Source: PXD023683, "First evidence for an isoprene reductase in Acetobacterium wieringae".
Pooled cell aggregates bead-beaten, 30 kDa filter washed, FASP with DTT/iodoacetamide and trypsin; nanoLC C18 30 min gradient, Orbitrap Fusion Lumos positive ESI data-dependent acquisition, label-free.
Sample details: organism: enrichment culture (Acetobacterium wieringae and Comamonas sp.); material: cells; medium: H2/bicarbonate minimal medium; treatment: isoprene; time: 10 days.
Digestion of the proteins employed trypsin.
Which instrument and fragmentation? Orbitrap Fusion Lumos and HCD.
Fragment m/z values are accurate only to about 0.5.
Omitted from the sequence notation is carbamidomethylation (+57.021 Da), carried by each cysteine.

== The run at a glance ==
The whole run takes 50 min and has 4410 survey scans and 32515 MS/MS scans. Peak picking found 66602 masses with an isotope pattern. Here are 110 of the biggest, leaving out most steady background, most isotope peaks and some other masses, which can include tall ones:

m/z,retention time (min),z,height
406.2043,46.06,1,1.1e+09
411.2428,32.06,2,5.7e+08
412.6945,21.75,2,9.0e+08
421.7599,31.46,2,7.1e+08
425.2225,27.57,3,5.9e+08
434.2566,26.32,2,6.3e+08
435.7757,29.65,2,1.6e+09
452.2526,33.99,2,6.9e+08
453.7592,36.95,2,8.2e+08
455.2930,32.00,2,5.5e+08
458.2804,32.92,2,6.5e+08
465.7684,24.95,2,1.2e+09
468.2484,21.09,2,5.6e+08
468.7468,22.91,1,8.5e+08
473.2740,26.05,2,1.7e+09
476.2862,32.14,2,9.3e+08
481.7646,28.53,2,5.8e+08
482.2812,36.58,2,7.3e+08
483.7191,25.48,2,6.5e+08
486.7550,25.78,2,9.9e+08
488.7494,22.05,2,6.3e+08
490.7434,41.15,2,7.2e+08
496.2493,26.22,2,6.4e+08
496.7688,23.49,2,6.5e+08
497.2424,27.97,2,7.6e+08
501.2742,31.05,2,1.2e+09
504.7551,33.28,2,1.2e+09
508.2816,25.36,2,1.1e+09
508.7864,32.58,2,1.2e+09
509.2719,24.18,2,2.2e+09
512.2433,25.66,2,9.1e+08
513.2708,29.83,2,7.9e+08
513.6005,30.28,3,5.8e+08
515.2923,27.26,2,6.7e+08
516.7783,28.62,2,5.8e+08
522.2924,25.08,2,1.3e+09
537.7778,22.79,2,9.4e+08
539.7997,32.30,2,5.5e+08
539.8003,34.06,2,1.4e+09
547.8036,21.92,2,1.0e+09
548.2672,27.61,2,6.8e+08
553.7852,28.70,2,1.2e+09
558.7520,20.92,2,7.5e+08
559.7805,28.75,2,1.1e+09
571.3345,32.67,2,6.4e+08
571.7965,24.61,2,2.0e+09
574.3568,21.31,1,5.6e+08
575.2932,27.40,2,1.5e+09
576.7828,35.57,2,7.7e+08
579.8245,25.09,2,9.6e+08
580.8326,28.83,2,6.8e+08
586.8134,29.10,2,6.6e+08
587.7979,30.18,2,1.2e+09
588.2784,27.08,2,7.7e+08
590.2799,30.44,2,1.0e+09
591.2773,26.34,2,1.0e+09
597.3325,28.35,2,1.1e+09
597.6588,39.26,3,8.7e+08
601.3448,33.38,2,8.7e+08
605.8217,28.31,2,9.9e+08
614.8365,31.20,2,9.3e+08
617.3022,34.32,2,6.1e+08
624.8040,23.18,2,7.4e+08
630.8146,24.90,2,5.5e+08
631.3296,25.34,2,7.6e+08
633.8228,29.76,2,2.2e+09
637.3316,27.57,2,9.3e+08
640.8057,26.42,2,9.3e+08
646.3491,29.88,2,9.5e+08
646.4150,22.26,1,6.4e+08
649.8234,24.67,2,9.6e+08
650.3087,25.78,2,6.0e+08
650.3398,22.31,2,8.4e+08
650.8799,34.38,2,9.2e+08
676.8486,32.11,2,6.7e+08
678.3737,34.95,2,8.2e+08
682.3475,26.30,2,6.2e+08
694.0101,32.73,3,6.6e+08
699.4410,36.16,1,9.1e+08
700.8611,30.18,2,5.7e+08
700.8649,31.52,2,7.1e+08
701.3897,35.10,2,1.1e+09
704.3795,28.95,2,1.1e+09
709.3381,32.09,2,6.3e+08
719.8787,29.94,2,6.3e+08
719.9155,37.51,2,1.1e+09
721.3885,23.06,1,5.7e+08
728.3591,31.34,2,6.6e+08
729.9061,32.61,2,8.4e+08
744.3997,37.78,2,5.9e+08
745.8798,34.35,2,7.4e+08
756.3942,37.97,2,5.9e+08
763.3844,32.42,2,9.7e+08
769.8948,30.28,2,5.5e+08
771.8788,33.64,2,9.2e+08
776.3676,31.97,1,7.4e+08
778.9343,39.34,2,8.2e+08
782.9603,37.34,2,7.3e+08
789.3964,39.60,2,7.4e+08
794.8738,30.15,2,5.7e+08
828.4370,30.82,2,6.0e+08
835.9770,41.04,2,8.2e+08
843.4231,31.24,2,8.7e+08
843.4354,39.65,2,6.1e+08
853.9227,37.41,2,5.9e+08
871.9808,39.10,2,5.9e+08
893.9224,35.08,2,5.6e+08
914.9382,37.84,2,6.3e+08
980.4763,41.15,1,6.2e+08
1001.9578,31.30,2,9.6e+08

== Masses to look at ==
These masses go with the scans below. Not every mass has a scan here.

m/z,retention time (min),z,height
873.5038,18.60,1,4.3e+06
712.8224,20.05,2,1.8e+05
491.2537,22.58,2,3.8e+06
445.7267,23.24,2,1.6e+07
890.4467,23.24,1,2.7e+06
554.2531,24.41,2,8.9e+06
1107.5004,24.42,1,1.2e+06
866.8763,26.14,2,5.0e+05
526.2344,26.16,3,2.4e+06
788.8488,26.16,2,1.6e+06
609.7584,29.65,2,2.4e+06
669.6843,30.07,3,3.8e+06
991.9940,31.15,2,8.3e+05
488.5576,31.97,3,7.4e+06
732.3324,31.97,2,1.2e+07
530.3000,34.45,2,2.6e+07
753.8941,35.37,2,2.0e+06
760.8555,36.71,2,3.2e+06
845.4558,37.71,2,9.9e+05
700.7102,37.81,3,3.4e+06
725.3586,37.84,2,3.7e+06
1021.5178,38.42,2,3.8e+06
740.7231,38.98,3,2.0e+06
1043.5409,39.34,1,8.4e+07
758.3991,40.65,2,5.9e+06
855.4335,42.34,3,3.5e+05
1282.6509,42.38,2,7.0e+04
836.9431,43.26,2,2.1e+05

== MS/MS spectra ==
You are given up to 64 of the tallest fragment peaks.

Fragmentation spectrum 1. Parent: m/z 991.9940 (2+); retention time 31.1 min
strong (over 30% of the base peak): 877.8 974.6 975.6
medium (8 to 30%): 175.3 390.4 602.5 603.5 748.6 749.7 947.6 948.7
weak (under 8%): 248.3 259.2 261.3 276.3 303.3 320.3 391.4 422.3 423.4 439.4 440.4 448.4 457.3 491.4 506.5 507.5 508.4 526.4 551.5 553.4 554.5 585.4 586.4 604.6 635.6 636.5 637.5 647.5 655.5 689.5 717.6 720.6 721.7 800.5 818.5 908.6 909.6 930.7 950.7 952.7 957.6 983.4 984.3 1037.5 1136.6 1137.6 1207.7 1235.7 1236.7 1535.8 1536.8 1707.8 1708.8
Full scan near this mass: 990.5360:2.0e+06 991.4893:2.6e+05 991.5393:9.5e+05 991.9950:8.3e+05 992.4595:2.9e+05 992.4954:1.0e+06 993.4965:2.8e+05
Fragment ions: 248.3 y2 +TK, 448.4 y4 +SI, 748.6 y7 +GQD, 320.3 b2 +YR, 908.6 b7, 1037.5 b8 +E, 1136.6 b9 +V, 1235.7 b10 +V, 1535.8 b13 +GQD, 303.3 b2-NH3, 909.6 b7 iso1, 1137.6 b9 iso1, 1236.7 b10 iso1, 1536.8 b13 iso1
Top hit: YRPQTFDEVVGQDSITK, 0.90

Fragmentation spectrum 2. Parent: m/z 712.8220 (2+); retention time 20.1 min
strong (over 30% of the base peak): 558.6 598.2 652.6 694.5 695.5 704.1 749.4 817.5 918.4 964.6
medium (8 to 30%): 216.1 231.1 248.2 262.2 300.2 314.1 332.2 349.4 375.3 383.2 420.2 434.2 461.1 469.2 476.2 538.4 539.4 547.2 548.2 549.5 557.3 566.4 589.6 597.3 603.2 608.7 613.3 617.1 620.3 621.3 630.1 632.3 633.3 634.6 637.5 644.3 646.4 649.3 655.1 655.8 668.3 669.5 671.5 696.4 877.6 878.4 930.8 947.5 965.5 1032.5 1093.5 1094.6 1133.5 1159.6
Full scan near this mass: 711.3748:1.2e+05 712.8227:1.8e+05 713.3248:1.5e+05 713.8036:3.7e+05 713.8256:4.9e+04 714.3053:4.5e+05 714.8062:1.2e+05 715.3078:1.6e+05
Fragment ions: 248.2 y2 +TK, 420.2 y4 +AT, 549.5 y5 +E, 620.3 y6 +A, 749.4 y7 +E, 375.3 y7(2+), 877.6 y8 +K, 964.6 y9 +S, 1093.5 y10 +E, 598.2 y11(2+) +T, 231.1 b2 +DD, 332.2 b3 +T, 461.1 b4 +E, 548.2 b5 +S, 947.5 y9-NH3, 314.1 b3-H2O, 1159.6 b11-H2O, 704.1 precursor-H2O(2+), 965.5 y9 iso1
Top hit: DDTESKEAEATTK, 0.99

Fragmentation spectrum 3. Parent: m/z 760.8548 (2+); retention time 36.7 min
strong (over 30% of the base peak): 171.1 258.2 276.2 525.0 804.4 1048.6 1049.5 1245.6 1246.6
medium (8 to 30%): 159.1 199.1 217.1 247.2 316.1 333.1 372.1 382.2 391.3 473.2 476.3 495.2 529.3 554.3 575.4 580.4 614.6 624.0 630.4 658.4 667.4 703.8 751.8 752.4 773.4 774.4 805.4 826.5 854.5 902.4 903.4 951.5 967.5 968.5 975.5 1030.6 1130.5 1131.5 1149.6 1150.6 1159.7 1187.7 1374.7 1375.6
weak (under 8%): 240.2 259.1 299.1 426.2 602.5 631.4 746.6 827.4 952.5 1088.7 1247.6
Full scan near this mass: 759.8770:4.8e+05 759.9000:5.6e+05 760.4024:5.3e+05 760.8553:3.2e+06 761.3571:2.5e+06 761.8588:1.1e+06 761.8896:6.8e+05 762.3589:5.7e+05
Fragment ions: 276.2 y2 +EK, 391.3 y3 +D, 554.3 y4 +Y, 667.4 y5 +L, 804.4 y6 +H, 951.5 y7 +F, 476.3 y7(2+), 1048.6 y8 +P, 525.0 y8(2+), 1149.6 y9 +T, 575.4 y9(2+), 624.0 y10(2+) +P, 372.1 b3 +[Gln->pyro-Glu]-QYP, 473.2 b4 +T, 854.5 b7 +PFH, 967.5 b8 +L, 1130.5 b9 +Y, 1245.6 b10 +D, 1374.7 b11 +E, 258.2 b2-NH3, 247.2 a2, 826.5 a7, 751.8 precursor-H2O(2+), 805.4 y6 iso1, 952.5 y7 iso1, 968.5 b8 iso1, 1049.5 y8 iso1, 1131.5 b9 iso1, 1150.6 y9 iso1, 1375.6 b11 iso1
Top hit: [Gln->pyro-Glu]-QYPTPFHLYDEK, 0.99

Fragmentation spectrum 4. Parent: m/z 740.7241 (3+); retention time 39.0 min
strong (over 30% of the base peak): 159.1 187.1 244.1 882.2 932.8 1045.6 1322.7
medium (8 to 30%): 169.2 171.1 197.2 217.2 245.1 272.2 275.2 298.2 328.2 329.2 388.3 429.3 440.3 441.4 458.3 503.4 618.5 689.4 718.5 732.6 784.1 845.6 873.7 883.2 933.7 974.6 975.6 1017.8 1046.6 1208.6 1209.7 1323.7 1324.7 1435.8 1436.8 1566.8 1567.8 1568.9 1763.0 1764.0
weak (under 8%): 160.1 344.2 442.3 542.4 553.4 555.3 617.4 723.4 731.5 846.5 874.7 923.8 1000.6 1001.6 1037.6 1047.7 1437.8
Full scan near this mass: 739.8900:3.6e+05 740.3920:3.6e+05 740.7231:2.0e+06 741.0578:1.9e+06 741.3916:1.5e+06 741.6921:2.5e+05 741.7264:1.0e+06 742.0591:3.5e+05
Fragment ions: 275.2 y2 +KK, 388.3 y3 +L, 503.4 y4 +D, 618.5 y5 +D, 731.5 y6 +L, 845.6 y7 +N, 974.6 y8 +E, 1045.6 y9 +A, 1208.6 y10 +Y, 1322.7 y11 +N, 1435.8 y12 +L, 718.5 y12(2+), 1566.8 y13 +M, 784.1 y13(2+), 1763.0 y15 +PV, 882.2 y15(2+), 932.8 y16(2+) +T, 1017.8 y18(2+) +GI, 187.1 b2 +SV, 244.1 b3 +G, 458.3 b5 +IT, 555.3 b6 +P, 1037.6 b19(2+), 169.2 b2-H2O, 440.3 b5-H2O, 159.1 a2, 846.5 y7 iso1, 975.6 y8 iso1, 1046.6 y9 iso1, 1209.7 y10 iso1, 1323.7 y11 iso1, 1436.8 y12 iso1, 1567.8 y13 iso1, 1764.0 y15 iso1
Top hit: SVGITPVMLNYAENLDDLKK, 0.99

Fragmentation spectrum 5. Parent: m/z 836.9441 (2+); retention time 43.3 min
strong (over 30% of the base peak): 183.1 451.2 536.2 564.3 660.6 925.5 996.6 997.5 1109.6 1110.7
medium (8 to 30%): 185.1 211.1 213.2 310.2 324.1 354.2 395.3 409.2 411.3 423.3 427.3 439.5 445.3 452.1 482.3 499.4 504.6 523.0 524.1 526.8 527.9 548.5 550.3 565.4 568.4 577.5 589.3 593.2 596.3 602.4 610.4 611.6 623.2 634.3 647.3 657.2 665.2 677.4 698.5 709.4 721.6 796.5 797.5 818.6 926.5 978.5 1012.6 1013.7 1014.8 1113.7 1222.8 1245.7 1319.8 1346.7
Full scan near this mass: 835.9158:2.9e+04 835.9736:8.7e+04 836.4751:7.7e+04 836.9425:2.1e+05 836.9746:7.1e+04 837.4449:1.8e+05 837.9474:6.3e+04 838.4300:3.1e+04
Fragment ions: 310.2 y2 +YK, 411.3 y3 +T, 482.3 y4 +A, 610.4 y5 +Q, 709.4 y6 +V, 796.5 y7 +S, 925.5 y8 +E, 996.6 y9 +A, 1109.6 y10 +L, 1222.8 y11 +L, 1319.8 y12 +P, 660.6 y12(2+), 354.2 b3 +[Gln->pyro-Glu]-QEL, 451.2 b4 +P, 564.3 b5 +L, 677.4 b6 +L, 978.5 y9-H2O, 1245.7 b12-NH3, 1346.7 b13-NH3, 213.2 a2, 423.3 a4, 452.1 b4 iso1, 565.4 b5 iso1, 797.5 y7 iso1, 926.5 y8 iso1, 997.5 y9 iso1, 1110.7 y10 iso1
Top hit: [Gln->pyro-Glu]-QELPLLAESVQATYK, 0.99

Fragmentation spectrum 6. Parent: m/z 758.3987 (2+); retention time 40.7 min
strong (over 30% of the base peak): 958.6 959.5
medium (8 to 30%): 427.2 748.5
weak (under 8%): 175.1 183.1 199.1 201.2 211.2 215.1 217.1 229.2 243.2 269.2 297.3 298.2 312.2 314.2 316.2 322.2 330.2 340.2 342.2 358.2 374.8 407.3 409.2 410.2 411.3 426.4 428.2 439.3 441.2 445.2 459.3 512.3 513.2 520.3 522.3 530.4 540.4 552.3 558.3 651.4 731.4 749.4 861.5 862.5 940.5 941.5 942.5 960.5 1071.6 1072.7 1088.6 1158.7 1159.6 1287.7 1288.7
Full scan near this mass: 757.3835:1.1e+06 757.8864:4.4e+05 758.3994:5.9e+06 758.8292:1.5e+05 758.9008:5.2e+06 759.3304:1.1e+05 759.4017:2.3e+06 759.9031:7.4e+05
Fragment ions: 175.1 y1 +R, 407.3 y3 +MT, 520.3 y4 +I, 748.5 y6 +PM, 861.5 y7 +I, 958.6 y8 +P, 1071.6 y9 +L, 1158.7 y10 +S, 1287.7 y11 +E, 229.2 b2 +EV, 358.2 b3 +E, 445.2 b4 +S, 731.4 y6-NH3, 941.5 y8-NH3, 211.2 b2-H2O, 340.2 b3-H2O, 427.2 b4-H2O, 540.4 b5-H2O, 201.2 a2, 530.4 a5, 428.2 b4-H2O iso1, 862.5 y7 iso1, 942.5 y8-NH3 iso1, 959.5 y8 iso1, 1072.7 y9 iso1, 1159.6 y10 iso1, 1288.7 y11 iso1
Top hit: EVESLPIPMIMTR, 0.99

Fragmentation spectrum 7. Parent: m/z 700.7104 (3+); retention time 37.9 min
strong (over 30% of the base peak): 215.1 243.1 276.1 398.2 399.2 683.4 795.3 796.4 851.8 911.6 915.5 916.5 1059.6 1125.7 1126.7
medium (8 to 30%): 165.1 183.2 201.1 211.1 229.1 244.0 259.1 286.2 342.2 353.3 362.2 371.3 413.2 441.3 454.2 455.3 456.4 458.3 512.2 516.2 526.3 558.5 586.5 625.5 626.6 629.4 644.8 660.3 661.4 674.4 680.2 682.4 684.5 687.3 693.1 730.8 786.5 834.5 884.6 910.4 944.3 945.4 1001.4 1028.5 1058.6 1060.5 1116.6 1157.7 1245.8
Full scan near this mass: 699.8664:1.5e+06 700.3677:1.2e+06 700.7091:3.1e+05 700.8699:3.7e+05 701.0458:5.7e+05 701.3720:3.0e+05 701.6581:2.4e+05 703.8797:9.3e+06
Fragment ions: 201.1 y3(2+) +IIR, 458.3 y4 +G, 586.5 y6 +GA, 687.3 y7 +T, 1059.6 y10 +DEK, 1116.6 y11 +G, 1245.8 y12 +E, 795.3 y15(2+) +ETL, 851.8 y16(2+) +I, 629.4 y18(3+) +AL, 215.1 b2 +VD, 286.2 b3 +A, 441.3 y4-NH3, 1060.5 y10 iso1
Top hit: VDALIETLEGDEKTGAGIIR, 0.99

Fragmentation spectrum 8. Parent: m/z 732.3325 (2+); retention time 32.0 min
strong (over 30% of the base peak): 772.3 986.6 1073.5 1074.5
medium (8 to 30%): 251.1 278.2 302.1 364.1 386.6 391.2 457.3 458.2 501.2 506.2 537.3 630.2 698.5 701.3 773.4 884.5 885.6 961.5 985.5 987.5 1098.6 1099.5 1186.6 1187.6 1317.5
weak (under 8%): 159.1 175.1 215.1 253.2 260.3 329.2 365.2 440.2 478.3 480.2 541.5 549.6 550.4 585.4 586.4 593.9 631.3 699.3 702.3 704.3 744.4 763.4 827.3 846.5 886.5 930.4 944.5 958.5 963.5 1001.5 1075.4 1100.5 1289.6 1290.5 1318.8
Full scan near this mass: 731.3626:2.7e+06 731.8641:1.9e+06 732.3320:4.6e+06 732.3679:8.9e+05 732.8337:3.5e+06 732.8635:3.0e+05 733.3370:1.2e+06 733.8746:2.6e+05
Fragment ions: 278.2 y2 +MK, 391.2 y3 +I, 506.2 y4 +D, 763.4 y6 +AW, 963.5 y8 +EA, 329.2 b3 +GRD, 501.2 b5 +GD, 630.2 b6 +E, 701.3 b7 +A, 772.3 b8 +A, 958.5 b9 +W, 1073.5 b10 +D, 537.3 b10(2+), 1186.6 b11 +I, 1317.5 b12 +M, 744.4 a8, 930.4 a9, 1289.6 a12, 159.1 imm W, 702.3 b7 iso1, 773.4 b8 iso1, 1074.5 b10 iso1, 1187.6 b11 iso1
Top hit: GRDGDEAAWDIMK, 0.99

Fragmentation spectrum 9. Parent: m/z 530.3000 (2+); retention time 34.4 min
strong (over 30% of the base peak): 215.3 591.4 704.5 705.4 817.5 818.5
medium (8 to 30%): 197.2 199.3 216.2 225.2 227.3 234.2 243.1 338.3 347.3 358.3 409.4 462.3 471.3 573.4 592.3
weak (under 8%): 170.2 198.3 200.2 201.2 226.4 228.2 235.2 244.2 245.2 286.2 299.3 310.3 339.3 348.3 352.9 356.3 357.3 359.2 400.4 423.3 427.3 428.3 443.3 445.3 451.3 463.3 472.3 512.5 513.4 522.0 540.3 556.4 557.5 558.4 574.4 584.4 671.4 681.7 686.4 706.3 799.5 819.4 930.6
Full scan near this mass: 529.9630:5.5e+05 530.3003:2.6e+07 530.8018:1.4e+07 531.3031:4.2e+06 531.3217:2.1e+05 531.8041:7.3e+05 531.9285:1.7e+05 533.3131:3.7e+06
Fragment ions: 234.2 y2 +SK, 347.3 y3 +I, 462.3 y4 +D, 591.4 y5 +E, 704.5 y6 +L, 352.9 y6(2+), 817.5 y7 +L, 409.4 y7(2+), 930.6 y8 +I, 243.1 b2 +EI, 356.3 b3 +L, 445.3 y4-NH3, 573.4 y5-H2O, 686.4 y6-H2O, 799.5 y7-H2O, 225.2 b2-H2O, 338.3 b3-H2O, 451.3 b4-H2O, 215.3 a2, 357.3 b3 iso1, 463.3 y4 iso1, 592.3 y5 iso1, 705.4 y6 iso1, 818.5 y7 iso1
Top hit: EILLEDISK, 0.99

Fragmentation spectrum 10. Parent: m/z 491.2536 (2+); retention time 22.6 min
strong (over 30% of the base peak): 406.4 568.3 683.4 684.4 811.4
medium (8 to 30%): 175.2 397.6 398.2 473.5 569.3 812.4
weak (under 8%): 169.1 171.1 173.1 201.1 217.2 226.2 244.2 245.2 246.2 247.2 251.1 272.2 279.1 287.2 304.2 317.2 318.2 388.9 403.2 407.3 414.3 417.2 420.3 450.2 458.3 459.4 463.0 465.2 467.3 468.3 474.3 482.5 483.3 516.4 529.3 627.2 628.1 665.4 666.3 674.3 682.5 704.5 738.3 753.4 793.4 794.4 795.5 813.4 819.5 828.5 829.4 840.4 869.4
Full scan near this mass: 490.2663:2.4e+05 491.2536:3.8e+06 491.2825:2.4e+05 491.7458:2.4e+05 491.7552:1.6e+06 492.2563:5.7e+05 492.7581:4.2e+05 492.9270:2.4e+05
Fragment ions: 175.2 y1 +R, 304.2 y2 +E, 467.3 y3 +Y, 568.3 y4 +T, 683.4 y5 +D, 811.4 y6 +K, 406.4 y6(2+), 171.1 b2 +GL, 414.3 b4 +KD, 287.2 y2-NH3, 450.2 y3-NH3, 665.4 y5-H2O, 793.4 y6-H2O, 794.4 y6-NH3, 569.3 y4 iso1, 684.4 y5 iso1, 795.5 y6-NH3 iso1, 812.4 y6 iso1
Top hit: GLKDTYER, 0.99

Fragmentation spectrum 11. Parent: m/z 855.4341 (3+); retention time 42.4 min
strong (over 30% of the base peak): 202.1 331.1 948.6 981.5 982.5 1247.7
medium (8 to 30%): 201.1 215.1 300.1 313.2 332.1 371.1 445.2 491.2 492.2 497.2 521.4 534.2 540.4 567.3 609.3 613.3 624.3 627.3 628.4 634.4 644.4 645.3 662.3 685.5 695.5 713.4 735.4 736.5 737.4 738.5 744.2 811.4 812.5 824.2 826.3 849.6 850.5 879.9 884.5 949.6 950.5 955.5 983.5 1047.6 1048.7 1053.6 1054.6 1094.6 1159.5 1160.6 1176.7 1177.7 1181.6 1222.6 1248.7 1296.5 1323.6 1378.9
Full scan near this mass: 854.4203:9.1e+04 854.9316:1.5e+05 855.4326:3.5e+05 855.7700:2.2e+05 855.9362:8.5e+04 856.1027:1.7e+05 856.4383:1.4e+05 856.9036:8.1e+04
Fragment ions: 567.3 y5, 624.3 y6 +G, 737.4 y7 +L, 884.5 y8 +F, 981.5 y9 +P, 1094.6 y10 +L, 1181.6 y11 +S, 300.1 b3 +ELG, 713.4 b8, 215.1 a2, 849.6 precursor-H2O(3+), 738.5 y7 iso1, 982.5 y9 iso1
Top hit: ELGVGDAAISIGGENSLPFLGSEGFK, 0.90

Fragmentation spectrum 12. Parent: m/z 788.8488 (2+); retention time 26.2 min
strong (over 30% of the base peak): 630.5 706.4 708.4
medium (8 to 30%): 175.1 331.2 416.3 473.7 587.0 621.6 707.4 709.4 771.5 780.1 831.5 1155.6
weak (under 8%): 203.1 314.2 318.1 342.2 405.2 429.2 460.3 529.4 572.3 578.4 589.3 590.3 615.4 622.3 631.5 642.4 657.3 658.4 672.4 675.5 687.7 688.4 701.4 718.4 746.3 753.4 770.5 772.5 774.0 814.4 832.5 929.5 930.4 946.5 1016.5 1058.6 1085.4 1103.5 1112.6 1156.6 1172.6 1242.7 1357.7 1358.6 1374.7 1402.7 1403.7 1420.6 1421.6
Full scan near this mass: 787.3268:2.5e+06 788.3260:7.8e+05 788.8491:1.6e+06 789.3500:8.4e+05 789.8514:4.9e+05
Fragment ions: 331.2 y2 +RR, 460.3 y3 +E, 589.3 y4 +E, 718.4 y5 +E, 831.5 y6 +I, 416.3 y6(2+), 946.5 y7 +D, 473.7 y7(2+), 1172.6 y9 +PE, 587.0 y9(2+), 630.5 y10(2+) +S, 1374.7 y11 +D, 753.4 y12(2+) +M, 203.1 b2 +AM, 318.1 b3 +D, 405.2 b4 +S, 746.3 b7 +PED, 1402.7 b12, 314.2 y2-NH3, 572.3 y4-NH3, 701.4 y5-NH3, 814.4 y6-NH3, 929.5 y7-NH3, 1058.6 y8-NH3, 1155.6 y9-NH3, 1357.7 y11-NH3, 175.1 y1 or a2, 780.1 precursor-H2O(2+), 832.5 y6 iso1, 930.4 y7-NH3 iso1, 1156.6 y9-NH3 iso1, 1358.6 y11-NH3 iso1, 1403.7 b12 iso1
Top hit: AMDSPEDIEEERR, 0.99

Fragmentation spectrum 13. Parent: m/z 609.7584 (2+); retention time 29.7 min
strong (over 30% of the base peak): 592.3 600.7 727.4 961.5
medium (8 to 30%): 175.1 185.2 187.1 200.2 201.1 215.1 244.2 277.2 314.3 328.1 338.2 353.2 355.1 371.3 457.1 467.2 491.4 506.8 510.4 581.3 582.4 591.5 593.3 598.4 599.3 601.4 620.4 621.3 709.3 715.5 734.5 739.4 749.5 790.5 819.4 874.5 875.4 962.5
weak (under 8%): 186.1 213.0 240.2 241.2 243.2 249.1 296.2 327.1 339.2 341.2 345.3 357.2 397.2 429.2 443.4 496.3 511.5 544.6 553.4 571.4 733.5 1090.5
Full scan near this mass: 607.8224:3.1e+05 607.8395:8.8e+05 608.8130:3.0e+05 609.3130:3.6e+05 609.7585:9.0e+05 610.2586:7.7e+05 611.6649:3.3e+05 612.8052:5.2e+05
Fragment ions: 175.1 y1 +R, 338.2 y2 +Y, 467.2 y3 +E, 598.4 y4 +M, 727.4 y5 +E, 874.5 y6 +F, 961.5 y7 +S, 1090.5 y8 +E, 345.3 b3 +QES, 581.3 y4-NH3, 709.3 y5-H2O, 240.2 b2-H2O, 327.1 b3-H2O, 328.1 b3-NH3, 600.7 precursor-H2O(2+), 599.3 y4 iso1, 962.5 y7 iso1
Top hit: QESFEMEYR, 0.99

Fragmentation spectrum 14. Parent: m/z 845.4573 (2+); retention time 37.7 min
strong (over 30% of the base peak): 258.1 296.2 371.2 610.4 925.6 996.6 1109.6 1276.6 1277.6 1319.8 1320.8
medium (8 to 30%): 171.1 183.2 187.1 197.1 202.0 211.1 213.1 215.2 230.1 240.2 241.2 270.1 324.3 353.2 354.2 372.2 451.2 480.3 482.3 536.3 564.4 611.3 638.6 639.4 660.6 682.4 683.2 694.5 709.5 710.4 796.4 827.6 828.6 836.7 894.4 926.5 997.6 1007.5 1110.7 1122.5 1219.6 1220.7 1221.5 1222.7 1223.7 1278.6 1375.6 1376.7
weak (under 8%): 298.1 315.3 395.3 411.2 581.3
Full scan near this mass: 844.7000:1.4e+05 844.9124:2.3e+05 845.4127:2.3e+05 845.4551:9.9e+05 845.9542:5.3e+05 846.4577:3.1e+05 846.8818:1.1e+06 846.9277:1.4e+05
Compared with scan 5, this peptide measures about 17.03 Da heavier. The peaks in common include that scan's y6, y7, y8, y9, y10, y11, y12 and y12(2+). Shifted by that mass: that scan's b3 to 371.2, b5 to 581.3, b6 to 694.5.
Fragment ions: 411.2 y3 +TYK, 482.3 y4 +A, 610.4 y5 +Q, 709.5 y6 +V, 796.4 y7 +S, 925.6 y8 +E, 996.6 y9 +A, 1109.6 y10 +L, 1222.7 y11 +L, 1319.8 y12 +P, 660.6 y12(2+), 258.1 b2 +QE, 371.2 b3 +L, 581.3 b5 +PL, 694.5 b6 +L, 894.4 b8 +AE, 240.2 b2-H2O, 353.2 b3-H2O, 451.2 b4-NH3, 564.4 b5-NH3, 230.1 a2, 836.7 precursor-H2O(2+), 372.2 b3 iso1, 611.3 y5 iso1, 926.5 y8 iso1, 997.6 y9 iso1, 1110.7 y10 iso1, 1223.7 y11 iso1, 1320.8 y12 iso1
Top hit: QELPLLAESVQATYK, 0.99

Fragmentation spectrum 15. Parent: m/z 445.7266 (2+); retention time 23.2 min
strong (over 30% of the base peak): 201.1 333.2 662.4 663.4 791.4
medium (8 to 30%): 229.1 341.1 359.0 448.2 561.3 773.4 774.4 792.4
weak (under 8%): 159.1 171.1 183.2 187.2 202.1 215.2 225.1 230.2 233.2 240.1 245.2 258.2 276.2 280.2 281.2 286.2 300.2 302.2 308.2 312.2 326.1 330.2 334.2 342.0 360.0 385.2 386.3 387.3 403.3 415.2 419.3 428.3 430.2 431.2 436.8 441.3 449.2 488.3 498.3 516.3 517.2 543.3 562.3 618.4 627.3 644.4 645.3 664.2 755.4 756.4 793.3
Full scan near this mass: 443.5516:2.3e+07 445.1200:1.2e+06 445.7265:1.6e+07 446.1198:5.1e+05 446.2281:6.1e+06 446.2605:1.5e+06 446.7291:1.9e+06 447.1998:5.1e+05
Fragment ions: 276.2 y2 +EK, 333.2 y3 +G, 448.2 y4 +D, 561.3 y5 +L, 662.4 y6 +T, 791.4 y7 +E, 229.1 b2 +VE, 330.2 b3 +T, 258.2 y2-H2O, 430.2 y4-H2O, 644.4 y6-H2O, 773.4 y7-H2O, 312.2 b3-H2O, 201.1 a2, 302.2 a3, 436.8 precursor-H2O(2+), 449.2 y4 iso1, 562.3 y5 iso1, 663.4 y6 iso1, 792.4 y7 iso1
Top hit: VETLDGEK, 0.99

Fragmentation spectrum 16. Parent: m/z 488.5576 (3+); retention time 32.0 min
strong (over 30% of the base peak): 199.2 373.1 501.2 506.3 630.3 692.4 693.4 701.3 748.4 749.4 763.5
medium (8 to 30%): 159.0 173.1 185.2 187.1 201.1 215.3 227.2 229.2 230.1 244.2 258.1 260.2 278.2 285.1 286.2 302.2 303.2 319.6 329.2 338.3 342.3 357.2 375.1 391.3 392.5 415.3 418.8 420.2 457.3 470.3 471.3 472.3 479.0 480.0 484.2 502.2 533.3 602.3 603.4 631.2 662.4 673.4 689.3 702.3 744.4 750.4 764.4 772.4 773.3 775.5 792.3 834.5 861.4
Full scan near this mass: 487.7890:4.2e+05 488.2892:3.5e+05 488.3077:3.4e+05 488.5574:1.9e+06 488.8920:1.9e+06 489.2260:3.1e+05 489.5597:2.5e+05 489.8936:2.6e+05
Same neutral mass as scan 8, at another charge and at about the same time. The peaks in common include scan 8's b5, b6, b7, b8, y2, y3, y4 and y6.
Fragment ions: 278.2 y2 +MK, 391.3 y3 +I, 506.3 y4 +D, 692.4 y5 +W, 763.5 y6 +A, 834.5 y7 +A, 329.2 b3 +GRD, 501.2 b5 +GD, 630.3 b6 +E, 701.3 b7 +A, 772.4 b8 +A, 480.0 b9(2+) +W, 159.0 imm W, 502.2 b5 iso1, 631.2 b6 iso1, 693.4 y5 iso1, 702.3 b7 iso1, 764.4 y6 iso1, 773.3 b8 iso1
Top hit: GRDGDEAAWDIMK, 0.99

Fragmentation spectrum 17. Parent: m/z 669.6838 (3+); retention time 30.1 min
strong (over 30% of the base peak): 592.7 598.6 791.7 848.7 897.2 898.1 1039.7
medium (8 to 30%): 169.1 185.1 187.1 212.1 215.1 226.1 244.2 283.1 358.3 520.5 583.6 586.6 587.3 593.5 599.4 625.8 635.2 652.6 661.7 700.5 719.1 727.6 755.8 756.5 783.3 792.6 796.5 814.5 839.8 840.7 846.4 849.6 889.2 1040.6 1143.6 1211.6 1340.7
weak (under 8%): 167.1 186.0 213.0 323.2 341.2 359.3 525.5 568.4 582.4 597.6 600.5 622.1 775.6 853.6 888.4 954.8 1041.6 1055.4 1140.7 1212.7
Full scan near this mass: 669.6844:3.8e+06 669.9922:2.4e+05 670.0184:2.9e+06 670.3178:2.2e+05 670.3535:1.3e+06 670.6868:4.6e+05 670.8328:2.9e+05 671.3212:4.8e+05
Fragment ions: 244.2 y2 +PK, 358.3 y3 +N, 814.5 y7, 1039.7 y9 +PK, 520.5 y9(2+), 1140.7 y10 +T, 1211.6 y11 +A, 1340.7 y12 +E, 727.6 y13(2+) +L, 755.8 y14(2+) +G, 791.7 y15(2+) +A, 848.7 y16(2+) +N, 897.2 y17(2+) +P, 598.6 y17(3+), 954.8 y18(2+) +D, 215.1 b2 +VD, 796.5 b8, 226.1 y2-H2O, 582.4 y5-H2O, 187.1 a2, 1040.6 y9 iso1, 1212.7 y11 iso1
Top hit: VDPNAGLEATPKDVIENPK, 0.99

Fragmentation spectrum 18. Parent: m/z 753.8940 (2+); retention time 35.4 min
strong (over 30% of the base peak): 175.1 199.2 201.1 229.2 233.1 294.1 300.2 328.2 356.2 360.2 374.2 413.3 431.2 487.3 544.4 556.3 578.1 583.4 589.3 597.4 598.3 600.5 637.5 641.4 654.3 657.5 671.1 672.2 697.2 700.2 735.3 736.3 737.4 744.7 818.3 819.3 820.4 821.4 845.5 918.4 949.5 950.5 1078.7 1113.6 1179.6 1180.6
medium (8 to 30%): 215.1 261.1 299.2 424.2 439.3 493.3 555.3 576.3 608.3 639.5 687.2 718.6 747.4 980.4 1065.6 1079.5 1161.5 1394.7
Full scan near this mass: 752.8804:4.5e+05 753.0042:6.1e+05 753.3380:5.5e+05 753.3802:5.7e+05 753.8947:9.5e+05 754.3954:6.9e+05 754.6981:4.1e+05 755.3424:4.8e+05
Fragment ions: 175.1 y1 +R, 374.2 y3 +AQ, 431.2 y4 +G, 544.4 y5 +L, 657.5 y6 +L, 820.4 y7 +Y, 949.5 y8 +E, 1078.7 y9 +E, 1179.6 y10 +T, 229.2 b2 +ID, 328.2 b3 +V, 356.2 y3-H2O, 413.3 y4-H2O, 1161.5 y10-H2O, 201.1 a2, 300.2 a3, 744.7 precursor-H2O(2+), 821.4 y7 iso1, 1079.5 y9 iso1, 1180.6 y10 iso1
Top hit: IDVTEEYLLGAQR, 0.99

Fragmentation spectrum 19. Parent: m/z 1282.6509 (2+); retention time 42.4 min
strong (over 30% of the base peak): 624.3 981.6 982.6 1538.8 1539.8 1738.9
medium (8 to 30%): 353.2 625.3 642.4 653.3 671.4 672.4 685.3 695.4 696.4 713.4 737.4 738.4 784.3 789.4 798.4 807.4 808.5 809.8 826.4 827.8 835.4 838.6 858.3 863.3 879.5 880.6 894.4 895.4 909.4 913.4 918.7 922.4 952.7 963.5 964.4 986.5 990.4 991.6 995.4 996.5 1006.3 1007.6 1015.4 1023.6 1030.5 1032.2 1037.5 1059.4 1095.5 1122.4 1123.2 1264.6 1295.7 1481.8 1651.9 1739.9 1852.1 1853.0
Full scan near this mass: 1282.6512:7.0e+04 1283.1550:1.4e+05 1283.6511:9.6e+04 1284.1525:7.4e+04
Same neutral mass as scan 11, in a different charge state and at about the same time. The peaks in common include scan 11's b8, y6, y7 and y9.
Fragment ions: 624.3 y6, 737.4 y7 +L, 981.6 y9 +PF, 1295.7 y12 +NSL, 1481.8 y14 +GE, 1538.8 y15 +G, 1651.9 y16 +I, 1738.9 y17 +S, 1852.1 y18 +I, 642.4 b7, 713.4 b8 +A, 826.4 b9 +I, 913.4 b10 +S, 963.5 y9-H2O, 695.4 b8-H2O, 808.5 b9-H2O, 895.4 b10-H2O, 685.3 a8, 798.4 a9, 625.3 y6 iso1, 696.4 b8-H2O iso1, 982.6 y9 iso1, 1539.8 y15 iso1, 1739.9 y17 iso1, 1853.0 y18 iso1
Top hit: ELGVGDAAISIGGENSLPFLGSEGFK, 0.90

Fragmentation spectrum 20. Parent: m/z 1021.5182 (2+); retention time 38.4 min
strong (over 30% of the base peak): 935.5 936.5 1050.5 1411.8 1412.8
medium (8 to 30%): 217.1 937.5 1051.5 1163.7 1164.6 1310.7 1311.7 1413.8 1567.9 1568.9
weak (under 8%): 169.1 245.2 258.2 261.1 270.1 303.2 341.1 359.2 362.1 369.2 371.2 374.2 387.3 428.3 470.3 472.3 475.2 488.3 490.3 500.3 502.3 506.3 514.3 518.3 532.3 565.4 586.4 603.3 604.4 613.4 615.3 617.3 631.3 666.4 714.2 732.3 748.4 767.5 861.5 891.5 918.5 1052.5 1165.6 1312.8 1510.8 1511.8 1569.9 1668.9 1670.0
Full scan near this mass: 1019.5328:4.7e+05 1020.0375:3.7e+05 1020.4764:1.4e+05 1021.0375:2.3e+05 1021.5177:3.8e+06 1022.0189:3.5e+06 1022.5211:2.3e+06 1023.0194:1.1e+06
Fragment ions: 303.2 y3 +GAR, 565.4 y5 +YV, 666.4 y6 +T, 767.5 y7 +T, 935.5 y9 +PA, 1050.5 y10 +D, 1163.7 y11 +I, 1310.7 y12 +F, 1411.8 y13 +T, 1510.8 y14 +V, 1567.9 y15 +G, 1668.9 y16 +T, 245.2 b2 +LM, 374.2 b3 +E, 475.2 b4 +T, 532.3 b5 +G, 631.3 b6 +V, 732.3 b7 +T, 918.5 y9-NH3, 514.3 b5-H2O, 613.4 b6-H2O, 861.5 b8-H2O, 217.1 a2, 603.3 a6, 936.5 y9 iso1, 1051.5 y10 iso1, 1164.6 y11 iso1, 1311.7 y12 iso1, 1412.8 y13 iso1, 1511.8 y14 iso1, 1568.9 y15 iso1, 1670.0 y16 iso1
Top hit: LMETGVTFIDPATTYVGAR, 0.99

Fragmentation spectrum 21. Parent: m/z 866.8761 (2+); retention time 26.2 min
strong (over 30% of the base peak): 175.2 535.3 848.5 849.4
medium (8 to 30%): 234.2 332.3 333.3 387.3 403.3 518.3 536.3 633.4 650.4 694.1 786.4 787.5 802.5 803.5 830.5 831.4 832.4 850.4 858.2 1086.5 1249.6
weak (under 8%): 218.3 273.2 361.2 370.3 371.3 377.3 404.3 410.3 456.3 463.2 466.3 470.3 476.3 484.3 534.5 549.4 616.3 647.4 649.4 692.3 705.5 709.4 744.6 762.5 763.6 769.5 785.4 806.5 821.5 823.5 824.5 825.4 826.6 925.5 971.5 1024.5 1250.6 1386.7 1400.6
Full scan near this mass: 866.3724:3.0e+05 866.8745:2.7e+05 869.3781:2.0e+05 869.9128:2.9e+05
Fragment ions: 234.2 y2 +SK, 549.4 y5 +SEV, 709.4 y6 +C, 971.5 y8 +YV, 1086.5 y9 +D, 1249.6 y10 +Y, 1386.7 y11 +H, 694.1 y11(2+), 484.3 b5, 647.4 b6 +Y, 762.5 b7 +D, 925.5 b8 +Y, 1024.5 b9 +V, 1400.6 b12 +CSE, 692.3 y6-NH3, 466.3 b5-H2O, 218.3 a3, 456.3 a5, 858.2 precursor-H2O(2+), 1250.6 y10 iso1
Top hit: GSTTHYDYVCSEVSK, 0.99

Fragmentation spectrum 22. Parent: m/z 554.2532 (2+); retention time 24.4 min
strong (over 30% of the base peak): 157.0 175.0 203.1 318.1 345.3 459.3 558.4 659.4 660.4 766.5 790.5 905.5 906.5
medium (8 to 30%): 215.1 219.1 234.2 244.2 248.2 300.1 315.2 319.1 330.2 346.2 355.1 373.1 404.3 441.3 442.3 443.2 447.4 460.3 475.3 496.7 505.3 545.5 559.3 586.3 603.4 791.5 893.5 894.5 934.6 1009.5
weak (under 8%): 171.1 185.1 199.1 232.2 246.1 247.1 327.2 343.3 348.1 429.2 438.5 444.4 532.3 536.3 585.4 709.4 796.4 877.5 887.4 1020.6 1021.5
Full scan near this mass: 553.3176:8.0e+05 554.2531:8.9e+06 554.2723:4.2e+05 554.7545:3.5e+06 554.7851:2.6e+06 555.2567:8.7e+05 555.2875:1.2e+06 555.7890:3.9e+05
Fragment ions: 248.2 y2 +TK, 345.3 y3 +P, 459.3 y4 +N, 558.4 y5 +V, 659.4 y6 +T, 330.2 y6(2+), 790.5 y7 +M, 905.5 y8 +D, 1020.6 y9 +D, 203.1 b2 +SD, 318.1 b3 +D, 327.2 y3-H2O, 441.3 y4-H2O, 442.3 y4-NH3, 887.4 y8-H2O, 185.1 b2-H2O, 300.1 b3-H2O, 532.3 b5-H2O, 175.0 a2, 545.5 precursor-H2O(2+), 460.3 y4 iso1, 559.3 y5 iso1, 660.4 y6 iso1, 791.5 y7 iso1, 906.5 y8 iso1
Top hit: SDDMTVNPTK, 0.99

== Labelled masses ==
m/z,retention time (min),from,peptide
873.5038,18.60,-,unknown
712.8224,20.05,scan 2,DDTESKEAEATTK
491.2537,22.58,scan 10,GLKDTYER
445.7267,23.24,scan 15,VETLDGEK
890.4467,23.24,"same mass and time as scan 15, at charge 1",VETLDGEK
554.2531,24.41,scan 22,SDDMTVNPTK
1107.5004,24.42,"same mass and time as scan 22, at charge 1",SDDMTVNPTK
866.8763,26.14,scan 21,GSTTHYDYVCSEVSK
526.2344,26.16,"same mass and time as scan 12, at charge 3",AMDSPEDIEEERR
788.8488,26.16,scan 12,AMDSPEDIEEERR
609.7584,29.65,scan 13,QESFEMEYR
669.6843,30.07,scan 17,VDPNAGLEATPKDVIENPK
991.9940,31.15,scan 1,YRPQTFDEVVGQDSITK
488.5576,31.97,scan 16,GRDGDEAAWDIMK
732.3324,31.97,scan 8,GRDGDEAAWDIMK
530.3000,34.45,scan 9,EILLEDISK
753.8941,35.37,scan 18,IDVTEEYLLGAQR
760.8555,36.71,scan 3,[Gln->pyro-Glu]-QYPTPFHLYDEK
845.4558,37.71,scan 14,QELPLLAESVQATYK
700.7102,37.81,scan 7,VDALIETLEGDEKTGAGIIR
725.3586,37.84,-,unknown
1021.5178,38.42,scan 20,LMETGVTFIDPATTYVGAR
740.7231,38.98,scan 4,SVGITPVMLNYAENLDDLKK
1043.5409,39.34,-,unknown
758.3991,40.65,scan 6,EVESLPIPMIMTR
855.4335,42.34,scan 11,ELGVGDAAISIGGENSLPFLGSEGFK
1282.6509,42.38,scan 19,ELGVGDAAISIGGENSLPFLGSEGFK
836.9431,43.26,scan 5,[Gln->pyro-Glu]-QELPLLAESVQATYK